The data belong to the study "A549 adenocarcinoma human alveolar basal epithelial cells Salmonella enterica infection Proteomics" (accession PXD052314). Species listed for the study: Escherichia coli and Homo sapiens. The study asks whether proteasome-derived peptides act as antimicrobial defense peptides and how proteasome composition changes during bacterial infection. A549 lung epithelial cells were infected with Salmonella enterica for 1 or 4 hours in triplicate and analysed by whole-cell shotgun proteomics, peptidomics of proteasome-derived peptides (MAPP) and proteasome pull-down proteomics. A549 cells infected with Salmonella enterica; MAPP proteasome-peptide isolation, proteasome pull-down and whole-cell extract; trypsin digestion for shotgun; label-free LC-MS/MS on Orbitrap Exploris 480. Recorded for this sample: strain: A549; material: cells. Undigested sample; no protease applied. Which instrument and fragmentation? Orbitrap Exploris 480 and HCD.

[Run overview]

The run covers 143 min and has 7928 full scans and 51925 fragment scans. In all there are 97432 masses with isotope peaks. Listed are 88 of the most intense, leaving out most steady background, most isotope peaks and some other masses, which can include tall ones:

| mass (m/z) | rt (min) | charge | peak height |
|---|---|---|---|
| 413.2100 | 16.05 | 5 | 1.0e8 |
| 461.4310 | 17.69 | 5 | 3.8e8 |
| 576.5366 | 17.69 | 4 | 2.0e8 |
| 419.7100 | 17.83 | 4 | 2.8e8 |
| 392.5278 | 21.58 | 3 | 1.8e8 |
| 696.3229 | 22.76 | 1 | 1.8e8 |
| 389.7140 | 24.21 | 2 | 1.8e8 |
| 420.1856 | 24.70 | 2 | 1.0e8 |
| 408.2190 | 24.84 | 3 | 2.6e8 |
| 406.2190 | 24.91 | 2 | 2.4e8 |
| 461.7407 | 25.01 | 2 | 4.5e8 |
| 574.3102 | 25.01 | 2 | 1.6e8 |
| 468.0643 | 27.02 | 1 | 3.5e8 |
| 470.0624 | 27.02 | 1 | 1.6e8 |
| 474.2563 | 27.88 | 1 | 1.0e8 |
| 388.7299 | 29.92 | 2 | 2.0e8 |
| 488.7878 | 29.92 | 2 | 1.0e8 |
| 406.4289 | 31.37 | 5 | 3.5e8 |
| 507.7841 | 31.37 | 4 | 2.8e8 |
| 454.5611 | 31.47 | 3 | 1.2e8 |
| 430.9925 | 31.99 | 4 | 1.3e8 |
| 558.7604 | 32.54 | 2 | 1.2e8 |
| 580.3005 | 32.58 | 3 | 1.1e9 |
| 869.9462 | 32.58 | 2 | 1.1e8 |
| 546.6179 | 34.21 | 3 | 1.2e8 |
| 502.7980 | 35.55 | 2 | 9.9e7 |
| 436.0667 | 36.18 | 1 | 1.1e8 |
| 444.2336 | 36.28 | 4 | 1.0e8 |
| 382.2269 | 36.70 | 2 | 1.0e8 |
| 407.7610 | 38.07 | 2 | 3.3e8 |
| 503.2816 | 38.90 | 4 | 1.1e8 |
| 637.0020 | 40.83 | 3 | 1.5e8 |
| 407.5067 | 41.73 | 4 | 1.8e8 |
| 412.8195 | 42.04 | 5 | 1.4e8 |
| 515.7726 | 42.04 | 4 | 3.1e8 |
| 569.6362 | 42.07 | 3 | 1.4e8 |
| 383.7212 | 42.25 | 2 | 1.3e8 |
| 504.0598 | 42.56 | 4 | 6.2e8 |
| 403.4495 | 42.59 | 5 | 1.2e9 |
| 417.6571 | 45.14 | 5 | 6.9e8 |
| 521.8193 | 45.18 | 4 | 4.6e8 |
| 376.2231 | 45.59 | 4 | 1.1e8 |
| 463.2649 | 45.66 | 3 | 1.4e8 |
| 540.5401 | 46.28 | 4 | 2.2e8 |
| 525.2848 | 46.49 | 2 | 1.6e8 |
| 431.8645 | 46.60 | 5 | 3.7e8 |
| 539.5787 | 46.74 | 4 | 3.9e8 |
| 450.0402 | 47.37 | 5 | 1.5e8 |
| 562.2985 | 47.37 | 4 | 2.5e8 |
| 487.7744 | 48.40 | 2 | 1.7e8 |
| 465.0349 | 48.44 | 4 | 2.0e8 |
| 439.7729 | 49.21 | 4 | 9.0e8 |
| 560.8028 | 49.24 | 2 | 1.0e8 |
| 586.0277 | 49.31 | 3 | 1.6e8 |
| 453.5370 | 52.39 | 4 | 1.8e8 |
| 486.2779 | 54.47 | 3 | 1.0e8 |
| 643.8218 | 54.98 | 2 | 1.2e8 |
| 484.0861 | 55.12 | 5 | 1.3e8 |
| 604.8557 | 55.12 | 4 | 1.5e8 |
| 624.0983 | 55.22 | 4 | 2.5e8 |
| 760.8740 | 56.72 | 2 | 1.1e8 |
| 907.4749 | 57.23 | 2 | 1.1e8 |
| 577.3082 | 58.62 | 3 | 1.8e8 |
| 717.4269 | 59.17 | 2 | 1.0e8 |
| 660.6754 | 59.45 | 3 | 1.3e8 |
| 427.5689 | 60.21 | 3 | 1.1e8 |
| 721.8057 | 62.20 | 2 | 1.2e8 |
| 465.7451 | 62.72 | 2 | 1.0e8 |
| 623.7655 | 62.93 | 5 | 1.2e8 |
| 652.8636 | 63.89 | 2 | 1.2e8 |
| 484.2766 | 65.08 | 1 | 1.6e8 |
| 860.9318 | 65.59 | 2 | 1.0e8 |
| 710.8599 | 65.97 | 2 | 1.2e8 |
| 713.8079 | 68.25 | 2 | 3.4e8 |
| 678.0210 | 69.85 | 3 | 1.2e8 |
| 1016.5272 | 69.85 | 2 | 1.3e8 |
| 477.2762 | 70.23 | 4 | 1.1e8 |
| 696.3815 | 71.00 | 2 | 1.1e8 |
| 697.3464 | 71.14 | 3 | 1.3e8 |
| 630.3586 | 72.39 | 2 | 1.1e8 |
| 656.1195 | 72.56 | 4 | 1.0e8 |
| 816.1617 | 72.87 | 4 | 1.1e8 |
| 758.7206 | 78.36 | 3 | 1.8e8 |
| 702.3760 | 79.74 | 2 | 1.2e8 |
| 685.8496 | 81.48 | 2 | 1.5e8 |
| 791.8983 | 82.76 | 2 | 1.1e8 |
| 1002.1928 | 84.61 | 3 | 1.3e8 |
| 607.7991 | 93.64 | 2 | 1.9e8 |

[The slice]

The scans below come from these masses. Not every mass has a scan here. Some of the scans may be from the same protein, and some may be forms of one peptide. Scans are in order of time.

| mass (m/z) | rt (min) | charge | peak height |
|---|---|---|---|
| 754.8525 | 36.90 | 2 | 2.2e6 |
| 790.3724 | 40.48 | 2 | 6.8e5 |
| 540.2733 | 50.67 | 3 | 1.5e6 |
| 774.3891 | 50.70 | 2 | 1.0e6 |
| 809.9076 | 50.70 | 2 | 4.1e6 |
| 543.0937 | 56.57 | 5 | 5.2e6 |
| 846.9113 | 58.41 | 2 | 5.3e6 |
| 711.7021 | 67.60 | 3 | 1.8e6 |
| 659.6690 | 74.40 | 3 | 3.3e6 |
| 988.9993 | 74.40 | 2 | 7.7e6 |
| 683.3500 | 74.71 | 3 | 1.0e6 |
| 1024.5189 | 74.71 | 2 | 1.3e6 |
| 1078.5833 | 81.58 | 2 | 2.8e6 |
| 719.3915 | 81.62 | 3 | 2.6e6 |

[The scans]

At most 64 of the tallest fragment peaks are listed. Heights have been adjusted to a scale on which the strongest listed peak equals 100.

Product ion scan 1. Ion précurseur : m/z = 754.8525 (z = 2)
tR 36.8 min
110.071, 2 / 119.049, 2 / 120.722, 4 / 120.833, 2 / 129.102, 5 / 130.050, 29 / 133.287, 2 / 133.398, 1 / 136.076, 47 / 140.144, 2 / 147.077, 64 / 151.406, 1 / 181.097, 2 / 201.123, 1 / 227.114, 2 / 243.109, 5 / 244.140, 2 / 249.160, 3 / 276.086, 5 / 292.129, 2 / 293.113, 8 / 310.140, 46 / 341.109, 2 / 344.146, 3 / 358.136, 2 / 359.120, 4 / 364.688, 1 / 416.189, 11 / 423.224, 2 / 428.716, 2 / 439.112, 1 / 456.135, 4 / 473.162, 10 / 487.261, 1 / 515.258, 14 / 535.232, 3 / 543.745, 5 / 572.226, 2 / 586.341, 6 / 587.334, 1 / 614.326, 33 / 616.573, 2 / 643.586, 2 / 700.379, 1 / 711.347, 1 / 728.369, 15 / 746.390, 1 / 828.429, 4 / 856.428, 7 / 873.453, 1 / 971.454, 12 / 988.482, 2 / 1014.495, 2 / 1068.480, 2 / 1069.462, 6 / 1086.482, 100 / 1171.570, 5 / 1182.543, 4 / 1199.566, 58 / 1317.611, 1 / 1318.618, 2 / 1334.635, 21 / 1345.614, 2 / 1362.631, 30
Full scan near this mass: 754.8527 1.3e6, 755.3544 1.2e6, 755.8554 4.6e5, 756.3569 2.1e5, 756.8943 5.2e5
Identified fragments:
147.077,y1 +Q
310.140,y2 +Y
423.224,y3 +L
244.140,b2 +SR
416.189,b4 +GD
515.258,b5 +V
614.326,b6 +V
728.369,b7 +N
364.688,b7^2
856.428,b8 +Q
428.716,b8^2
971.454,b9 +D
1086.482,b10 +D
543.745,b10^2
1199.566,b11 +L
1362.631,b12 +Y
130.050,y1-NH3
292.129,y2-H2O
293.113,y2-NH3
227.114,b2-NH3
1068.480,b10-H2O
1069.462,b10-NH3
535.232,b10-NH3^2
1182.543,b11-NH3
1345.614,b12-NH3
487.261,a5
700.379,a7
828.429,a8
1171.570,a11
1334.635,a12
243.109,int. NQ
344.146,int. DDL
358.136,int. NQD
359.120,int. QDD
473.162,int. NQDD
136.076,Imm-Y
Peptide matches:
- SRGDVVNQDDLYQ, probability 99%

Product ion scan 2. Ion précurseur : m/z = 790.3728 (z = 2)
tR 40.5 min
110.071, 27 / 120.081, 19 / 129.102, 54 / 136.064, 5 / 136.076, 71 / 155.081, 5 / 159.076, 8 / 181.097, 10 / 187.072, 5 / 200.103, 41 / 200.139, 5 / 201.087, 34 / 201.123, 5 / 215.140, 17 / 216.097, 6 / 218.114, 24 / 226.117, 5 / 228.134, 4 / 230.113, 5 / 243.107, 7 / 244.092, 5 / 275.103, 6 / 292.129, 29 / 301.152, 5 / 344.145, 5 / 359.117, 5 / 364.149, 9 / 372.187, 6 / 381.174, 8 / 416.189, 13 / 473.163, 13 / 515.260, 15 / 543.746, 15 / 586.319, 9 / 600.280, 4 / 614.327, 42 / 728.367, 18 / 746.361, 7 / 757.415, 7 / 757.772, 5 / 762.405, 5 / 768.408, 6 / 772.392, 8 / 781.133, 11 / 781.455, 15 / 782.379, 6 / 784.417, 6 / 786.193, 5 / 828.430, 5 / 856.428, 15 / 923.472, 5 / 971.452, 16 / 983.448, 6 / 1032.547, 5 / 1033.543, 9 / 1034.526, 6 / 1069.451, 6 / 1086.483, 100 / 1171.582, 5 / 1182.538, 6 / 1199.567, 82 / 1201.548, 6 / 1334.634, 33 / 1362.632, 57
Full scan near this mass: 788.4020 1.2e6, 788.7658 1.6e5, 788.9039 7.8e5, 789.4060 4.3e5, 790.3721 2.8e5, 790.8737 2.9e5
Relative to scan 1, this peptide measures about 71.04 Da heavier. Shared peaks include scan 1's b6, b7, b8, b9, b10, b10^2, b11 and b12. Shifted by that mass: that scan's y1 to 218.114 (y2 here), y2 to 381.174 (y3 here).
Identified fragments:
218.114,y2 +QA
381.174,y3 +Y
416.189,b4
515.260,b5 +V
614.327,b6 +V
728.367,b7 +N
856.428,b8 +Q
971.452,b9 +D
1086.483,b10 +D
543.746,b10^2
1199.567,b11 +L
1362.632,b12 +Y
200.103,y2-H2O
201.087,y2-NH3
364.149,y3-NH3
1069.451,b10-NH3
1182.538,b11-NH3
828.430,a8
1334.634,a12
216.097,int. QD-CO
243.107,int. NQ
244.092,int. QD
292.129,int. YQ
344.145,int. DDL
359.117,int. QDD
473.163,int. NQDD
136.076,Imm-Y
Peptide matches:
- SRGDVVNQDDLYQA, probability 99%

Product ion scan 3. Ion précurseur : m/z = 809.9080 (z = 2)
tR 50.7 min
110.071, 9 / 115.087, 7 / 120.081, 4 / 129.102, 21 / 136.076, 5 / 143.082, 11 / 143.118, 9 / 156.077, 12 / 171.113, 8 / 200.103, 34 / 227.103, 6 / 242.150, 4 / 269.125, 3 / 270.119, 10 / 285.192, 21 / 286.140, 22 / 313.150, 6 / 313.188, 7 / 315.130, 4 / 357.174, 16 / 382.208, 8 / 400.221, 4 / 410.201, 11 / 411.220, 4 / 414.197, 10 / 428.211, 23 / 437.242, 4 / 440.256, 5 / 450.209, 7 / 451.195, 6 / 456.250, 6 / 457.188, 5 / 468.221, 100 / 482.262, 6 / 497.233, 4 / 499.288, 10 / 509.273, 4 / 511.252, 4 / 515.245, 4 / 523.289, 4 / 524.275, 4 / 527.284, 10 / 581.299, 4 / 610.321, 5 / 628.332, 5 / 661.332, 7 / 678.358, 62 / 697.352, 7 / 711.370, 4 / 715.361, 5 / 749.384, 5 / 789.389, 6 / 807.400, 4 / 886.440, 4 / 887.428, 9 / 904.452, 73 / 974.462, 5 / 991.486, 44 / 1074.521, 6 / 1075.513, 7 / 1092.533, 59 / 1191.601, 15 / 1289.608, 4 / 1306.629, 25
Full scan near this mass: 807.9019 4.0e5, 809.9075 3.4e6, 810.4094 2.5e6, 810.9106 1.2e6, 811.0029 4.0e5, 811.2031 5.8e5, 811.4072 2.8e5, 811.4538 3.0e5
Identified fragments:
156.077,y1 +H
270.119,y2 +N
468.221,y4 +PT
581.299,y5 +L
678.358,y6 +P
807.400,y7 +E
904.452,y8 +P
991.486,y9 +S
1092.533,y10 +T
1191.601,y11 +V
1306.629,y12 +D
143.082,b2 +AA
200.103,b3 +G
313.188,b4 +L
428.211,b5 +D
527.284,b6 +V
628.332,b7 +T
715.361,b8 +S
450.209,y4-H2O
451.195,y4-NH3
661.332,y6-NH3
789.389,y7-H2O
886.440,y8-H2O
887.428,y8-NH3
974.462,y9-NH3
1074.521,y10-H2O
1075.513,y10-NH3
1289.608,y12-NH3
410.201,b5-H2O
509.273,b6-H2O
610.321,b7-H2O
697.352,b8-H2O
115.087,a2
285.192,a4
400.221,a5
499.288,a6
143.118,int. GL-CO
171.113,int. GL
227.103,int. PE
242.150,int. AGL
286.140,int. GLD
313.150,int. PTN
357.174,int. AGLD
437.242,int. PEPL
523.289,int. PLPTN
110.071,Imm-H
Peptide matches:
- AAGLDVTSPEPLPTNH, probability 99%

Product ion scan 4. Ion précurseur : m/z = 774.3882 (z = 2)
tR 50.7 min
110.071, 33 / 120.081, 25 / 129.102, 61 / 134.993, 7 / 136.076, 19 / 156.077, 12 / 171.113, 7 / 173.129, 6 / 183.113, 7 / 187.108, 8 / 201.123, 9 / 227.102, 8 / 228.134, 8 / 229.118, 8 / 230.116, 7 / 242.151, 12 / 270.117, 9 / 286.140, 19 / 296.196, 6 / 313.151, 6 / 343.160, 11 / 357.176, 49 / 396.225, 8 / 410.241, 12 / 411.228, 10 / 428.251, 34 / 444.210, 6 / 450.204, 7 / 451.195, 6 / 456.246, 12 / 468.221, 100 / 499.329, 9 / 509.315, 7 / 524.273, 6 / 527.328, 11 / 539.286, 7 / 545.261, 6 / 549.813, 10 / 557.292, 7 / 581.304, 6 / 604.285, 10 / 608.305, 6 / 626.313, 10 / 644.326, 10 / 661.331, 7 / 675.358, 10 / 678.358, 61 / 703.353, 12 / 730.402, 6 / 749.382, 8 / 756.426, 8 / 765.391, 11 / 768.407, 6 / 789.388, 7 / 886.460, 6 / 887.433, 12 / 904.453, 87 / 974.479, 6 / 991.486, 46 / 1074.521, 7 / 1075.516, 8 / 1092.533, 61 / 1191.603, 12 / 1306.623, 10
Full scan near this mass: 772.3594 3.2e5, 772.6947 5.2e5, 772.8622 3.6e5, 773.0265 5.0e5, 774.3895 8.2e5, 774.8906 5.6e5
Compared with scan 3, this peptide measures about 71.04 Da lighter. Recurring here: that scan's y4, y5, y6, y8, y9, y10, y11 and y12. Moved by the same mass: that scan's b4 to 242.151 (b3 here), b5 to 357.176 (b4 here), b6 to 456.246 (b5 here), b7 to 557.292 (b6 here), b8 to 644.326 (b7 here).
Identified fragments:
156.077,y1 +H
270.117,y2 +N
468.221,y4 +PT
581.304,y5 +L
678.358,y6 +P
904.453,y8 +PE
991.486,y9 +S
1092.533,y10 +T
1191.603,y11 +V
1306.623,y12 +D
242.151,b3 +AGL
357.176,b4 +D
456.246,b5 +V
557.292,b6 +T
644.326,b7 +S
451.195,y4-NH3
661.331,y6-NH3
789.388,y7-H2O
887.433,y8-NH3
1074.521,y10-H2O
1075.516,y10-NH3
539.286,b6-H2O
626.313,b7-H2O
428.251,a5
765.391,parent-H2O^2
171.113,int. GL
173.129,int. VT-CO
183.113,int. VT-H2O
201.123,int. VT
227.102,int. PE
229.118,int. LD
286.140,int. GLD
313.151,int. PTN
110.071,Imm-H
Peptide matches:
- AGLDVTSPEPLPTNH, probability 99%

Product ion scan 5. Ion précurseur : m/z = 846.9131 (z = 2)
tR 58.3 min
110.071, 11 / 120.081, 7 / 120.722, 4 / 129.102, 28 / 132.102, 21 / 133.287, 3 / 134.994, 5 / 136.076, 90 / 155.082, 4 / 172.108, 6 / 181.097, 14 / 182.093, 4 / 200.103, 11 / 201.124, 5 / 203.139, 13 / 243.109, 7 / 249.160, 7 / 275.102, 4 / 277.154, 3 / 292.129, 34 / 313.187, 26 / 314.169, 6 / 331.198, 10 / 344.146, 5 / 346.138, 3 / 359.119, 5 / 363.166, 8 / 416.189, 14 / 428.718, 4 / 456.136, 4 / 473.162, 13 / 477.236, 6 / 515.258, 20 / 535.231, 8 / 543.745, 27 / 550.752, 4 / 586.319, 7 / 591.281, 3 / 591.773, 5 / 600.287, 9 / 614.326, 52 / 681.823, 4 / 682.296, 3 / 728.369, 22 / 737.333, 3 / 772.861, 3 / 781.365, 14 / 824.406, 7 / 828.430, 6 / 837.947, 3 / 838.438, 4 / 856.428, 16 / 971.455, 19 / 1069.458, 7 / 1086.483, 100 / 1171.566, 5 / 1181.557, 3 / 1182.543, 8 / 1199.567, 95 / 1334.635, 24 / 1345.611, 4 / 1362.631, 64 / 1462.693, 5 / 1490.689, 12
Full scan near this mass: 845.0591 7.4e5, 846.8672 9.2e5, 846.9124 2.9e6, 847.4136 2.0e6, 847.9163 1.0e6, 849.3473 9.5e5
Relative to scan 2, this peptide measures about 113.08 Da heavier. Recurring here: that scan's b6, b7, b8, b9, b10, b10^2, b11 and b12. Moved by the same mass: that scan's y2 to 331.198 (y3 here).
Identified fragments:
132.102,y1 +L
203.139,y2 +A
331.198,y3 +Q
416.189,b4
515.258,b5 +V
614.326,b6 +V
728.369,b7 +N
856.428,b8 +Q
428.718,b8^2
971.455,b9 +D
1086.483,b10 +D
543.745,b10^2
1199.567,b11 +L
600.287,b11^2
1362.631,b12 +Y
681.823,b12^2
1490.689,b13 +Q
781.365,b14^2 +A
313.187,y3-H2O
314.169,y3-NH3
477.236,y4-NH3
1069.458,b10-NH3
535.231,b10-NH3^2
1181.557,b11-H2O
1182.543,b11-NH3
591.281,b11-H2O^2
591.773,b11-NH3^2
1345.611,b12-NH3
737.333,b13-NH3^2
828.430,a8
1171.566,a11
1334.635,a12
1462.693,a13
172.108,int. QA-CO
200.103,int. QA
243.109,int. NQ
249.160,int. LY-CO
277.154,int. LY
292.129,int. YQ
344.146,int. DDL
359.119,int. QDD
363.166,int. YQA
473.162,int. NQDD
136.076,Imm-Y
Peptide matches:
- SRGDVVNQDDLYQAL, probability 99%

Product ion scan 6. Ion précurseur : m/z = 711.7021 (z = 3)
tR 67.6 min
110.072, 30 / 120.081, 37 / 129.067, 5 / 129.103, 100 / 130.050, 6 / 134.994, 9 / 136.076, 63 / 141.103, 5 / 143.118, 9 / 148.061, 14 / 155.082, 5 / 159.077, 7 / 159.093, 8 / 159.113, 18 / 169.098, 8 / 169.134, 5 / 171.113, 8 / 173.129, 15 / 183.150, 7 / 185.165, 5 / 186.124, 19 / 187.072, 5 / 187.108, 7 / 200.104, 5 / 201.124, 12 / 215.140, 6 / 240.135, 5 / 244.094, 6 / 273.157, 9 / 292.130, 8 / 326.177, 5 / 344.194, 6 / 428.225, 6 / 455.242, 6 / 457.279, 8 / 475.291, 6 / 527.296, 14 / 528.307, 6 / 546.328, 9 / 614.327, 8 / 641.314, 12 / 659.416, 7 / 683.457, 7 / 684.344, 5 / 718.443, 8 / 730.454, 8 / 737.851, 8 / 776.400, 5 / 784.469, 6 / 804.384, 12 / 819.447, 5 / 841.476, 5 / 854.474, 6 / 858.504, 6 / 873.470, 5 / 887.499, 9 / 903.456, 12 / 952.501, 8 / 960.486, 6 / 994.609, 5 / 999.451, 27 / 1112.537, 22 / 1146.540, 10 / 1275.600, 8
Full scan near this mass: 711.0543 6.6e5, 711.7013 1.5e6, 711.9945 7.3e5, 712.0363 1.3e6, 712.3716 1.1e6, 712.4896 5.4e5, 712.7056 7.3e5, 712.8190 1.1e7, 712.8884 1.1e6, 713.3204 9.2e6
Identified fragments:
475.291,y5
546.328,y6 +A
659.416,y7 +L
730.454,y8 +A
858.504,y9 +Q
960.486,y18^2
428.225,b4
527.296,b5 +V
999.451,b9
1112.537,b10 +L
1275.600,b11 +Y
737.851,b13^2 +QA
457.279,y5-H2O
528.307,y6-H2O
841.476,y9-NH3
273.157,int. SGK
344.194,int. ASGK
136.076,Imm-Y
Peptide matches:
- RGDVVNQDDLYQALASGKIA, probability 99%

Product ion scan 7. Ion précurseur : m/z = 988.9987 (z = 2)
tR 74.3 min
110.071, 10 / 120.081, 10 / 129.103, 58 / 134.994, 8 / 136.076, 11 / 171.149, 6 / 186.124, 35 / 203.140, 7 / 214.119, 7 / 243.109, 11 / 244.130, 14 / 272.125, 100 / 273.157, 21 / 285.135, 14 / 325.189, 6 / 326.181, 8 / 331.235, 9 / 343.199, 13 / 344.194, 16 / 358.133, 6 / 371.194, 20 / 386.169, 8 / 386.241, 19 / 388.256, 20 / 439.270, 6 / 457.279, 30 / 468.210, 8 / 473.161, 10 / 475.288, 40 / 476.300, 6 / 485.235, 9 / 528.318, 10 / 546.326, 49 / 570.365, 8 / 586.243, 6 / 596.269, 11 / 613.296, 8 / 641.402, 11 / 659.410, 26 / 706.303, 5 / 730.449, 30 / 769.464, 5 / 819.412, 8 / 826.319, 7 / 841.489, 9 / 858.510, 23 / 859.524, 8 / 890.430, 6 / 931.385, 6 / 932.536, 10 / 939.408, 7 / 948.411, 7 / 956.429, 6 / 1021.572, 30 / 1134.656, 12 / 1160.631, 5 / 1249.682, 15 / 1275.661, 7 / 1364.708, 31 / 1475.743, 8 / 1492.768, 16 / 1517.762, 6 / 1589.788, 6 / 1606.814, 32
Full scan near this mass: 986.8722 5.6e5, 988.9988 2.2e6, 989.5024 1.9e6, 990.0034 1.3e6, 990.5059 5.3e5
Against scan 6, the neutral mass is about 156.10 Da lighter. Recurring here: that scan's y5, y6, y7, y8 and y9. Shifted by that mass: that scan's b4 to 272.125 (b3 here), b5 to 371.194 (b4 here), b10 to 956.429 (b9 here).
Identified fragments:
203.140,y2 +IA
331.235,y3 +K
388.256,y4 +G
475.288,y5 +S
546.326,y6 +A
659.410,y7 +L
730.449,y8 +A
858.510,y9 +Q
1021.572,y10 +Y
1134.656,y11 +L
1249.682,y12 +D
1364.708,y13 +D
1492.768,y14 +Q
1606.814,y15 +N
272.125,b3 +GDV
371.194,b4 +V
485.235,b5 +N
613.296,b6 +Q
956.429,b9 +DDL
457.279,y5-H2O
528.318,y6-H2O
641.402,y7-H2O
1475.743,y14-NH3
1589.788,y15-NH3
468.210,b5-NH3
596.269,b6-NH3
826.319,b8-NH3
939.408,b9-NH3
244.130,a3
343.199,a4
186.124,int. GK
214.119,int. VN
243.109,int. NQ
273.157,int. SGK
344.194,int. ASGK
386.241,int. SGKI
473.161,int. NQDD
136.076,Imm-Y
Peptide matches:
- GDVVNQDDLYQALASGKIA, probability 99%

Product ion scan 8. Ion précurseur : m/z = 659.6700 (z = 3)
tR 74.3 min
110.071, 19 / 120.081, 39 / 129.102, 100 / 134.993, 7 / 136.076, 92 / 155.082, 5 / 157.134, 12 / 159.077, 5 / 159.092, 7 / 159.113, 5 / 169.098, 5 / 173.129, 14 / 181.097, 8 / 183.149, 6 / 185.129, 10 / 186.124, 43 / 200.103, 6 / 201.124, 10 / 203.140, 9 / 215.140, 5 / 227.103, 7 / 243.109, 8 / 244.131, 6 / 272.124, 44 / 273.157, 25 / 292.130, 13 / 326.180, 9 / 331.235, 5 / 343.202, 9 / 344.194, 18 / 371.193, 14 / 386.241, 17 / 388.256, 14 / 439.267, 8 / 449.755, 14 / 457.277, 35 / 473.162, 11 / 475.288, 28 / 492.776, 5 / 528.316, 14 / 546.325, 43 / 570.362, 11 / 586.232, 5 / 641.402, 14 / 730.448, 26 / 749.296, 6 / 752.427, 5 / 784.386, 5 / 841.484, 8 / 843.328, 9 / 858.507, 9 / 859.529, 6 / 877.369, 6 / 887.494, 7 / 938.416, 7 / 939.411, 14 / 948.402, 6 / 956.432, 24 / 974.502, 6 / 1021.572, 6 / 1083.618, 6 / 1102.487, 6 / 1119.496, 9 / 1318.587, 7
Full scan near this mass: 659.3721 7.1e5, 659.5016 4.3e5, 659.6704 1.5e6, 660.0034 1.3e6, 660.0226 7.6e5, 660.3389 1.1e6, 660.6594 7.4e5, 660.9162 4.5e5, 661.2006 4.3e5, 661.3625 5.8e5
The same neutral mass as scan 7, in a different charge state and at about the same time. The peaks in common include scan 7's y2, y3, y4, y5, y6, y8, y9 and y10.
Identified fragments:
203.140,y2 +IA
331.235,y3 +K
388.256,y4 +G
475.288,y5 +S
546.325,y6 +A
730.448,y8 +AL
858.507,y9 +Q
1021.572,y10 +Y
272.124,b3 +GDV
371.193,b4 +V
956.432,b9
1119.496,b10 +Y
1318.587,b12 +QA
185.129,y2-H2O
457.277,y5-H2O
528.316,y6-H2O
641.402,y7-H2O
841.484,y9-NH3
938.416,b9-H2O
939.411,b9-NH3
244.131,a3
159.077,int. AS
186.124,int. GK
200.103,int. QA
243.109,int. NQ
273.157,int. SGK
292.130,int. YQ
344.194,int. ASGK
386.241,int. SGKI
473.162,int. NQDD
136.076,Imm-Y
Peptide matches:
- GDVVNQDDLYQALASGKIA, probability 99%

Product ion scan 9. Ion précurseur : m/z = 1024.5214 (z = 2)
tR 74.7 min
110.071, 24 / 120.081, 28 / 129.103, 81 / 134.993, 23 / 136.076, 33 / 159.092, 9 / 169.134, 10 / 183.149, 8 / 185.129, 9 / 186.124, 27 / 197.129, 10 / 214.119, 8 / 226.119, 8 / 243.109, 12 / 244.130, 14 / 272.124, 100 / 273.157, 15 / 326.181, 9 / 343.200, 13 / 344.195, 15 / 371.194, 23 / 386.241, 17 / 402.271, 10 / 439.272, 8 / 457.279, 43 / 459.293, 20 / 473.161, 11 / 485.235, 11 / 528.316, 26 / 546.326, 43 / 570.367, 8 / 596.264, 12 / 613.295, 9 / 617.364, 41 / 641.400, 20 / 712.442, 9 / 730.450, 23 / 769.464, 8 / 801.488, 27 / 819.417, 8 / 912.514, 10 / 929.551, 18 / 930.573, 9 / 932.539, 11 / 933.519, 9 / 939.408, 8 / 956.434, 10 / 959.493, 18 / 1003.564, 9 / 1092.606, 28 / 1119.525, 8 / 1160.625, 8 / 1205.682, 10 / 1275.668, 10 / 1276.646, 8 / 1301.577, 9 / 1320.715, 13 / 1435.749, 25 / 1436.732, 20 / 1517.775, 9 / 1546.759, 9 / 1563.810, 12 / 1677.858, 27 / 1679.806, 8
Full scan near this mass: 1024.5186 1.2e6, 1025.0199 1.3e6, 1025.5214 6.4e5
Relative to scan 8, the neutral mass is about 71.04 Da heavier. Shared peaks include that scan's b3, b4 and b9. Shifted by that mass: that scan's y3 to 402.271 (y4 here), y4 to 459.293 (y5 here), y5 to 546.326 (y6 here), y6 to 617.364 (y7 here), y8 to 801.488 (y9 here).
Identified fragments:
402.271,y4
459.293,y5 +G
546.326,y6 +S
617.364,y7 +A
730.450,y8 +L
801.488,y9 +A
929.551,y10 +Q
1092.606,y11 +Y
1205.682,y12 +L
1320.715,y13 +D
1435.749,y14 +D
1563.810,y15 +Q
1677.858,y16 +N
272.124,b3 +GDV
371.194,b4 +V
485.235,b5 +N
613.295,b6 +Q
956.434,b9 +DDL
528.316,y6-H2O
712.442,y8-H2O
912.514,y10-NH3
1546.759,y15-NH3
596.264,b6-NH3
939.408,b9-NH3
1301.577,b12-NH3
244.130,a3
343.200,a4
185.129,int. AL
186.124,int. GK
214.119,int. VN
243.109,int. NQ
273.157,int. SGK
344.195,int. ASGK
386.241,int. SGKI
473.161,int. NQDD
136.076,Imm-Y
Peptide matches:
- GDVVNQDDLYQALASGKIAA, probability 99%

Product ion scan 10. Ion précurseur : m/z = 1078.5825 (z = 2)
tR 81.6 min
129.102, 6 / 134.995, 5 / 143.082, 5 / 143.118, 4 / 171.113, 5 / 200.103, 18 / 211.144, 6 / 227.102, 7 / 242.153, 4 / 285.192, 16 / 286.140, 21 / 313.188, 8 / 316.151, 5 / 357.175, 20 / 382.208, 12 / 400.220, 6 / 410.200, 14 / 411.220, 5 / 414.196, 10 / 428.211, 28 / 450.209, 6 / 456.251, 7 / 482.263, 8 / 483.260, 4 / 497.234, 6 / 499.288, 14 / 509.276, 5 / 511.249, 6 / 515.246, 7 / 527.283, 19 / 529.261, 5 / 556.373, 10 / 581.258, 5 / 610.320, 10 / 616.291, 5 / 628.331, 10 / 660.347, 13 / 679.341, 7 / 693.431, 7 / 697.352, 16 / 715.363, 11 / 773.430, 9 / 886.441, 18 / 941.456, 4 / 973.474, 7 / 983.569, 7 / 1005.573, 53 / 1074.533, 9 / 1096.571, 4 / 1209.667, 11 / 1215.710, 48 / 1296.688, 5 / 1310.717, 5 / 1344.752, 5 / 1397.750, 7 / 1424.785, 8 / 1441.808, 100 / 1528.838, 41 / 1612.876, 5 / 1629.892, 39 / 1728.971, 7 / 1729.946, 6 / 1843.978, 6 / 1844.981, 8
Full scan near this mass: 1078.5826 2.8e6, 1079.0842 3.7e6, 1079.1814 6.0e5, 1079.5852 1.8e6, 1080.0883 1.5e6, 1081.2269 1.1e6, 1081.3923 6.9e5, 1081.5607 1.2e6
Relative to scan 3, the neutral mass is about 537.35 Da heavier. Shared peaks include scan 3's b2, b3, b4, b5, b6, b7 and b8. Moved by the same mass: scan 3's y1 to 693.431 (y6 here), y4 to 1005.573 (y9 here), y6 to 1215.710 (y11 here), y7 to 1344.752 (y12 here), y8 to 1441.808 (y13 here).
Identified fragments:
556.373,y5
693.431,y6 +H
1005.573,y9 +PTN
1215.710,y11 +PL
1344.752,y12 +E
1441.808,y13 +P
1528.838,y14 +S
1629.892,y15 +T
1728.971,y16 +V
1843.978,y17 +D
143.082,b2 +AA
200.103,b3 +G
313.188,b4 +L
428.211,b5 +D
527.283,b6 +V
628.331,b7 +T
715.363,b8 +S
941.456,b10 +PE
1424.785,y13-NH3
1612.876,y15-NH3
410.200,b5-H2O
509.276,b6-H2O
610.320,b7-H2O
697.352,b8-H2O
285.192,a4
400.220,a5
499.288,a6
143.118,int. GL-CO
171.113,int. GL
211.144,int. PL
227.102,int. PE
286.140,int. GLD
316.151,int. DVT
357.175,int. AGLD
450.209,int. PTNH
660.347,int. PLPTNH
1844.981,y17 iso1
Peptide matches:
- AAGLDVTSPEPLPTNHPLLTL, probability 99%

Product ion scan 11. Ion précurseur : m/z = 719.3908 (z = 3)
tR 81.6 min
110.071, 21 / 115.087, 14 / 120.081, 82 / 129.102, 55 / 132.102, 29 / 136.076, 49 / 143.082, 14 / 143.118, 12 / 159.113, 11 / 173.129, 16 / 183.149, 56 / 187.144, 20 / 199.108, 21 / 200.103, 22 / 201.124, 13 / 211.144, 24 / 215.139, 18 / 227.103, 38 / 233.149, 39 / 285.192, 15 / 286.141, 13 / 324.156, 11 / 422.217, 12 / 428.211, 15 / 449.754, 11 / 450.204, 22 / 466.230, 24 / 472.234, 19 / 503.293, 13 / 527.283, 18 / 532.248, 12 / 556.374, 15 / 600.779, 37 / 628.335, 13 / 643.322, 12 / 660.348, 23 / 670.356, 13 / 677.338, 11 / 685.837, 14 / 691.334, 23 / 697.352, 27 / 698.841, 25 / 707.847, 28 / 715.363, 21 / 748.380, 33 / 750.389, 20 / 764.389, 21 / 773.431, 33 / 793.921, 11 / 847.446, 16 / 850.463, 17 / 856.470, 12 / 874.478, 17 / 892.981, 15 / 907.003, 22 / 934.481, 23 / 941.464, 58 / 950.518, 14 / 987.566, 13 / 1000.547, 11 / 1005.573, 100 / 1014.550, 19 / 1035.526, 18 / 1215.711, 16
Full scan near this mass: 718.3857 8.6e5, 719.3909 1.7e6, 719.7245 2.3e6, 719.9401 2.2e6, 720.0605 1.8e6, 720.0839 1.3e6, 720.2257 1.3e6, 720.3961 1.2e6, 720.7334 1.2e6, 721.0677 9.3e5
Same neutral mass as scan 10, in a different charge state and at about the same time. Shared peaks include scan 10's b5, b6, b7, b8, b10, y5, y9 and y11.
Identified fragments:
132.102,y1 +L
233.149,y2 +T
556.374,y5 +PLL
1005.573,y9
503.293,y9^2
1215.711,y11 +PL
143.082,b2 +AA
200.103,b3 +G
428.211,b5 +LD
527.283,b6 +V
628.335,b7 +T
715.363,b8 +S
941.464,b10 +PE
215.139,y2-H2O
987.566,y9-H2O
856.470,y16-NH3^2
697.352,b8-H2O
115.087,a2
286.141,int. GLD
324.156,int. PEP
660.348,int. PLPTNH
110.071,Imm-H
Peptide matches:
- AAGLDVTSPEPLPTNHPLLTL, probability 99%

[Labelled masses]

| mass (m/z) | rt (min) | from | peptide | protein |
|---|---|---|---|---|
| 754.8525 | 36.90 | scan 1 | SRGDVVNQDDLYQ | GRHPR |
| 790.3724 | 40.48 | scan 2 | SRGDVVNQDDLYQA | GRHPR |
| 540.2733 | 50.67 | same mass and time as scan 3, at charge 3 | AAGLDVTSPEPLPTNH | GRHPR |
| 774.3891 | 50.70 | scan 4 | AGLDVTSPEPLPTNH | GRHPR |
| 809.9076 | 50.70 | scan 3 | AAGLDVTSPEPLPTNH | GRHPR |
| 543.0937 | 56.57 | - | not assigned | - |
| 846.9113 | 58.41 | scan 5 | SRGDVVNQDDLYQAL | GRHPR |
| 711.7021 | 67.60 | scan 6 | RGDVVNQDDLYQALASGKIA | GRHPR |
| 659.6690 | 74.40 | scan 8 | GDVVNQDDLYQALASGKIA | GRHPR |
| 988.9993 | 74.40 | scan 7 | GDVVNQDDLYQALASGKIA | GRHPR |
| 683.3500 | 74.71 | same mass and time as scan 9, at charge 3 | GDVVNQDDLYQALASGKIAA | GRHPR |
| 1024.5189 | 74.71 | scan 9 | GDVVNQDDLYQALASGKIAA | GRHPR |
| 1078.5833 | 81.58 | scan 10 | AAGLDVTSPEPLPTNHPLLTL | GRHPR |
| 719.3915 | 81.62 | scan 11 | AAGLDVTSPEPLPTNHPLLTL | GRHPR |

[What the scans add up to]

- Scans 1, 2, 3, 4, 5, 6, 7, 8, 9, 10 and 11: 9 peptides of Glyoxylate reductase/hydroxypyruvate reductase (GRHPR, Q9UBQ7). These scans cover residues 244-285 of its 328 residues.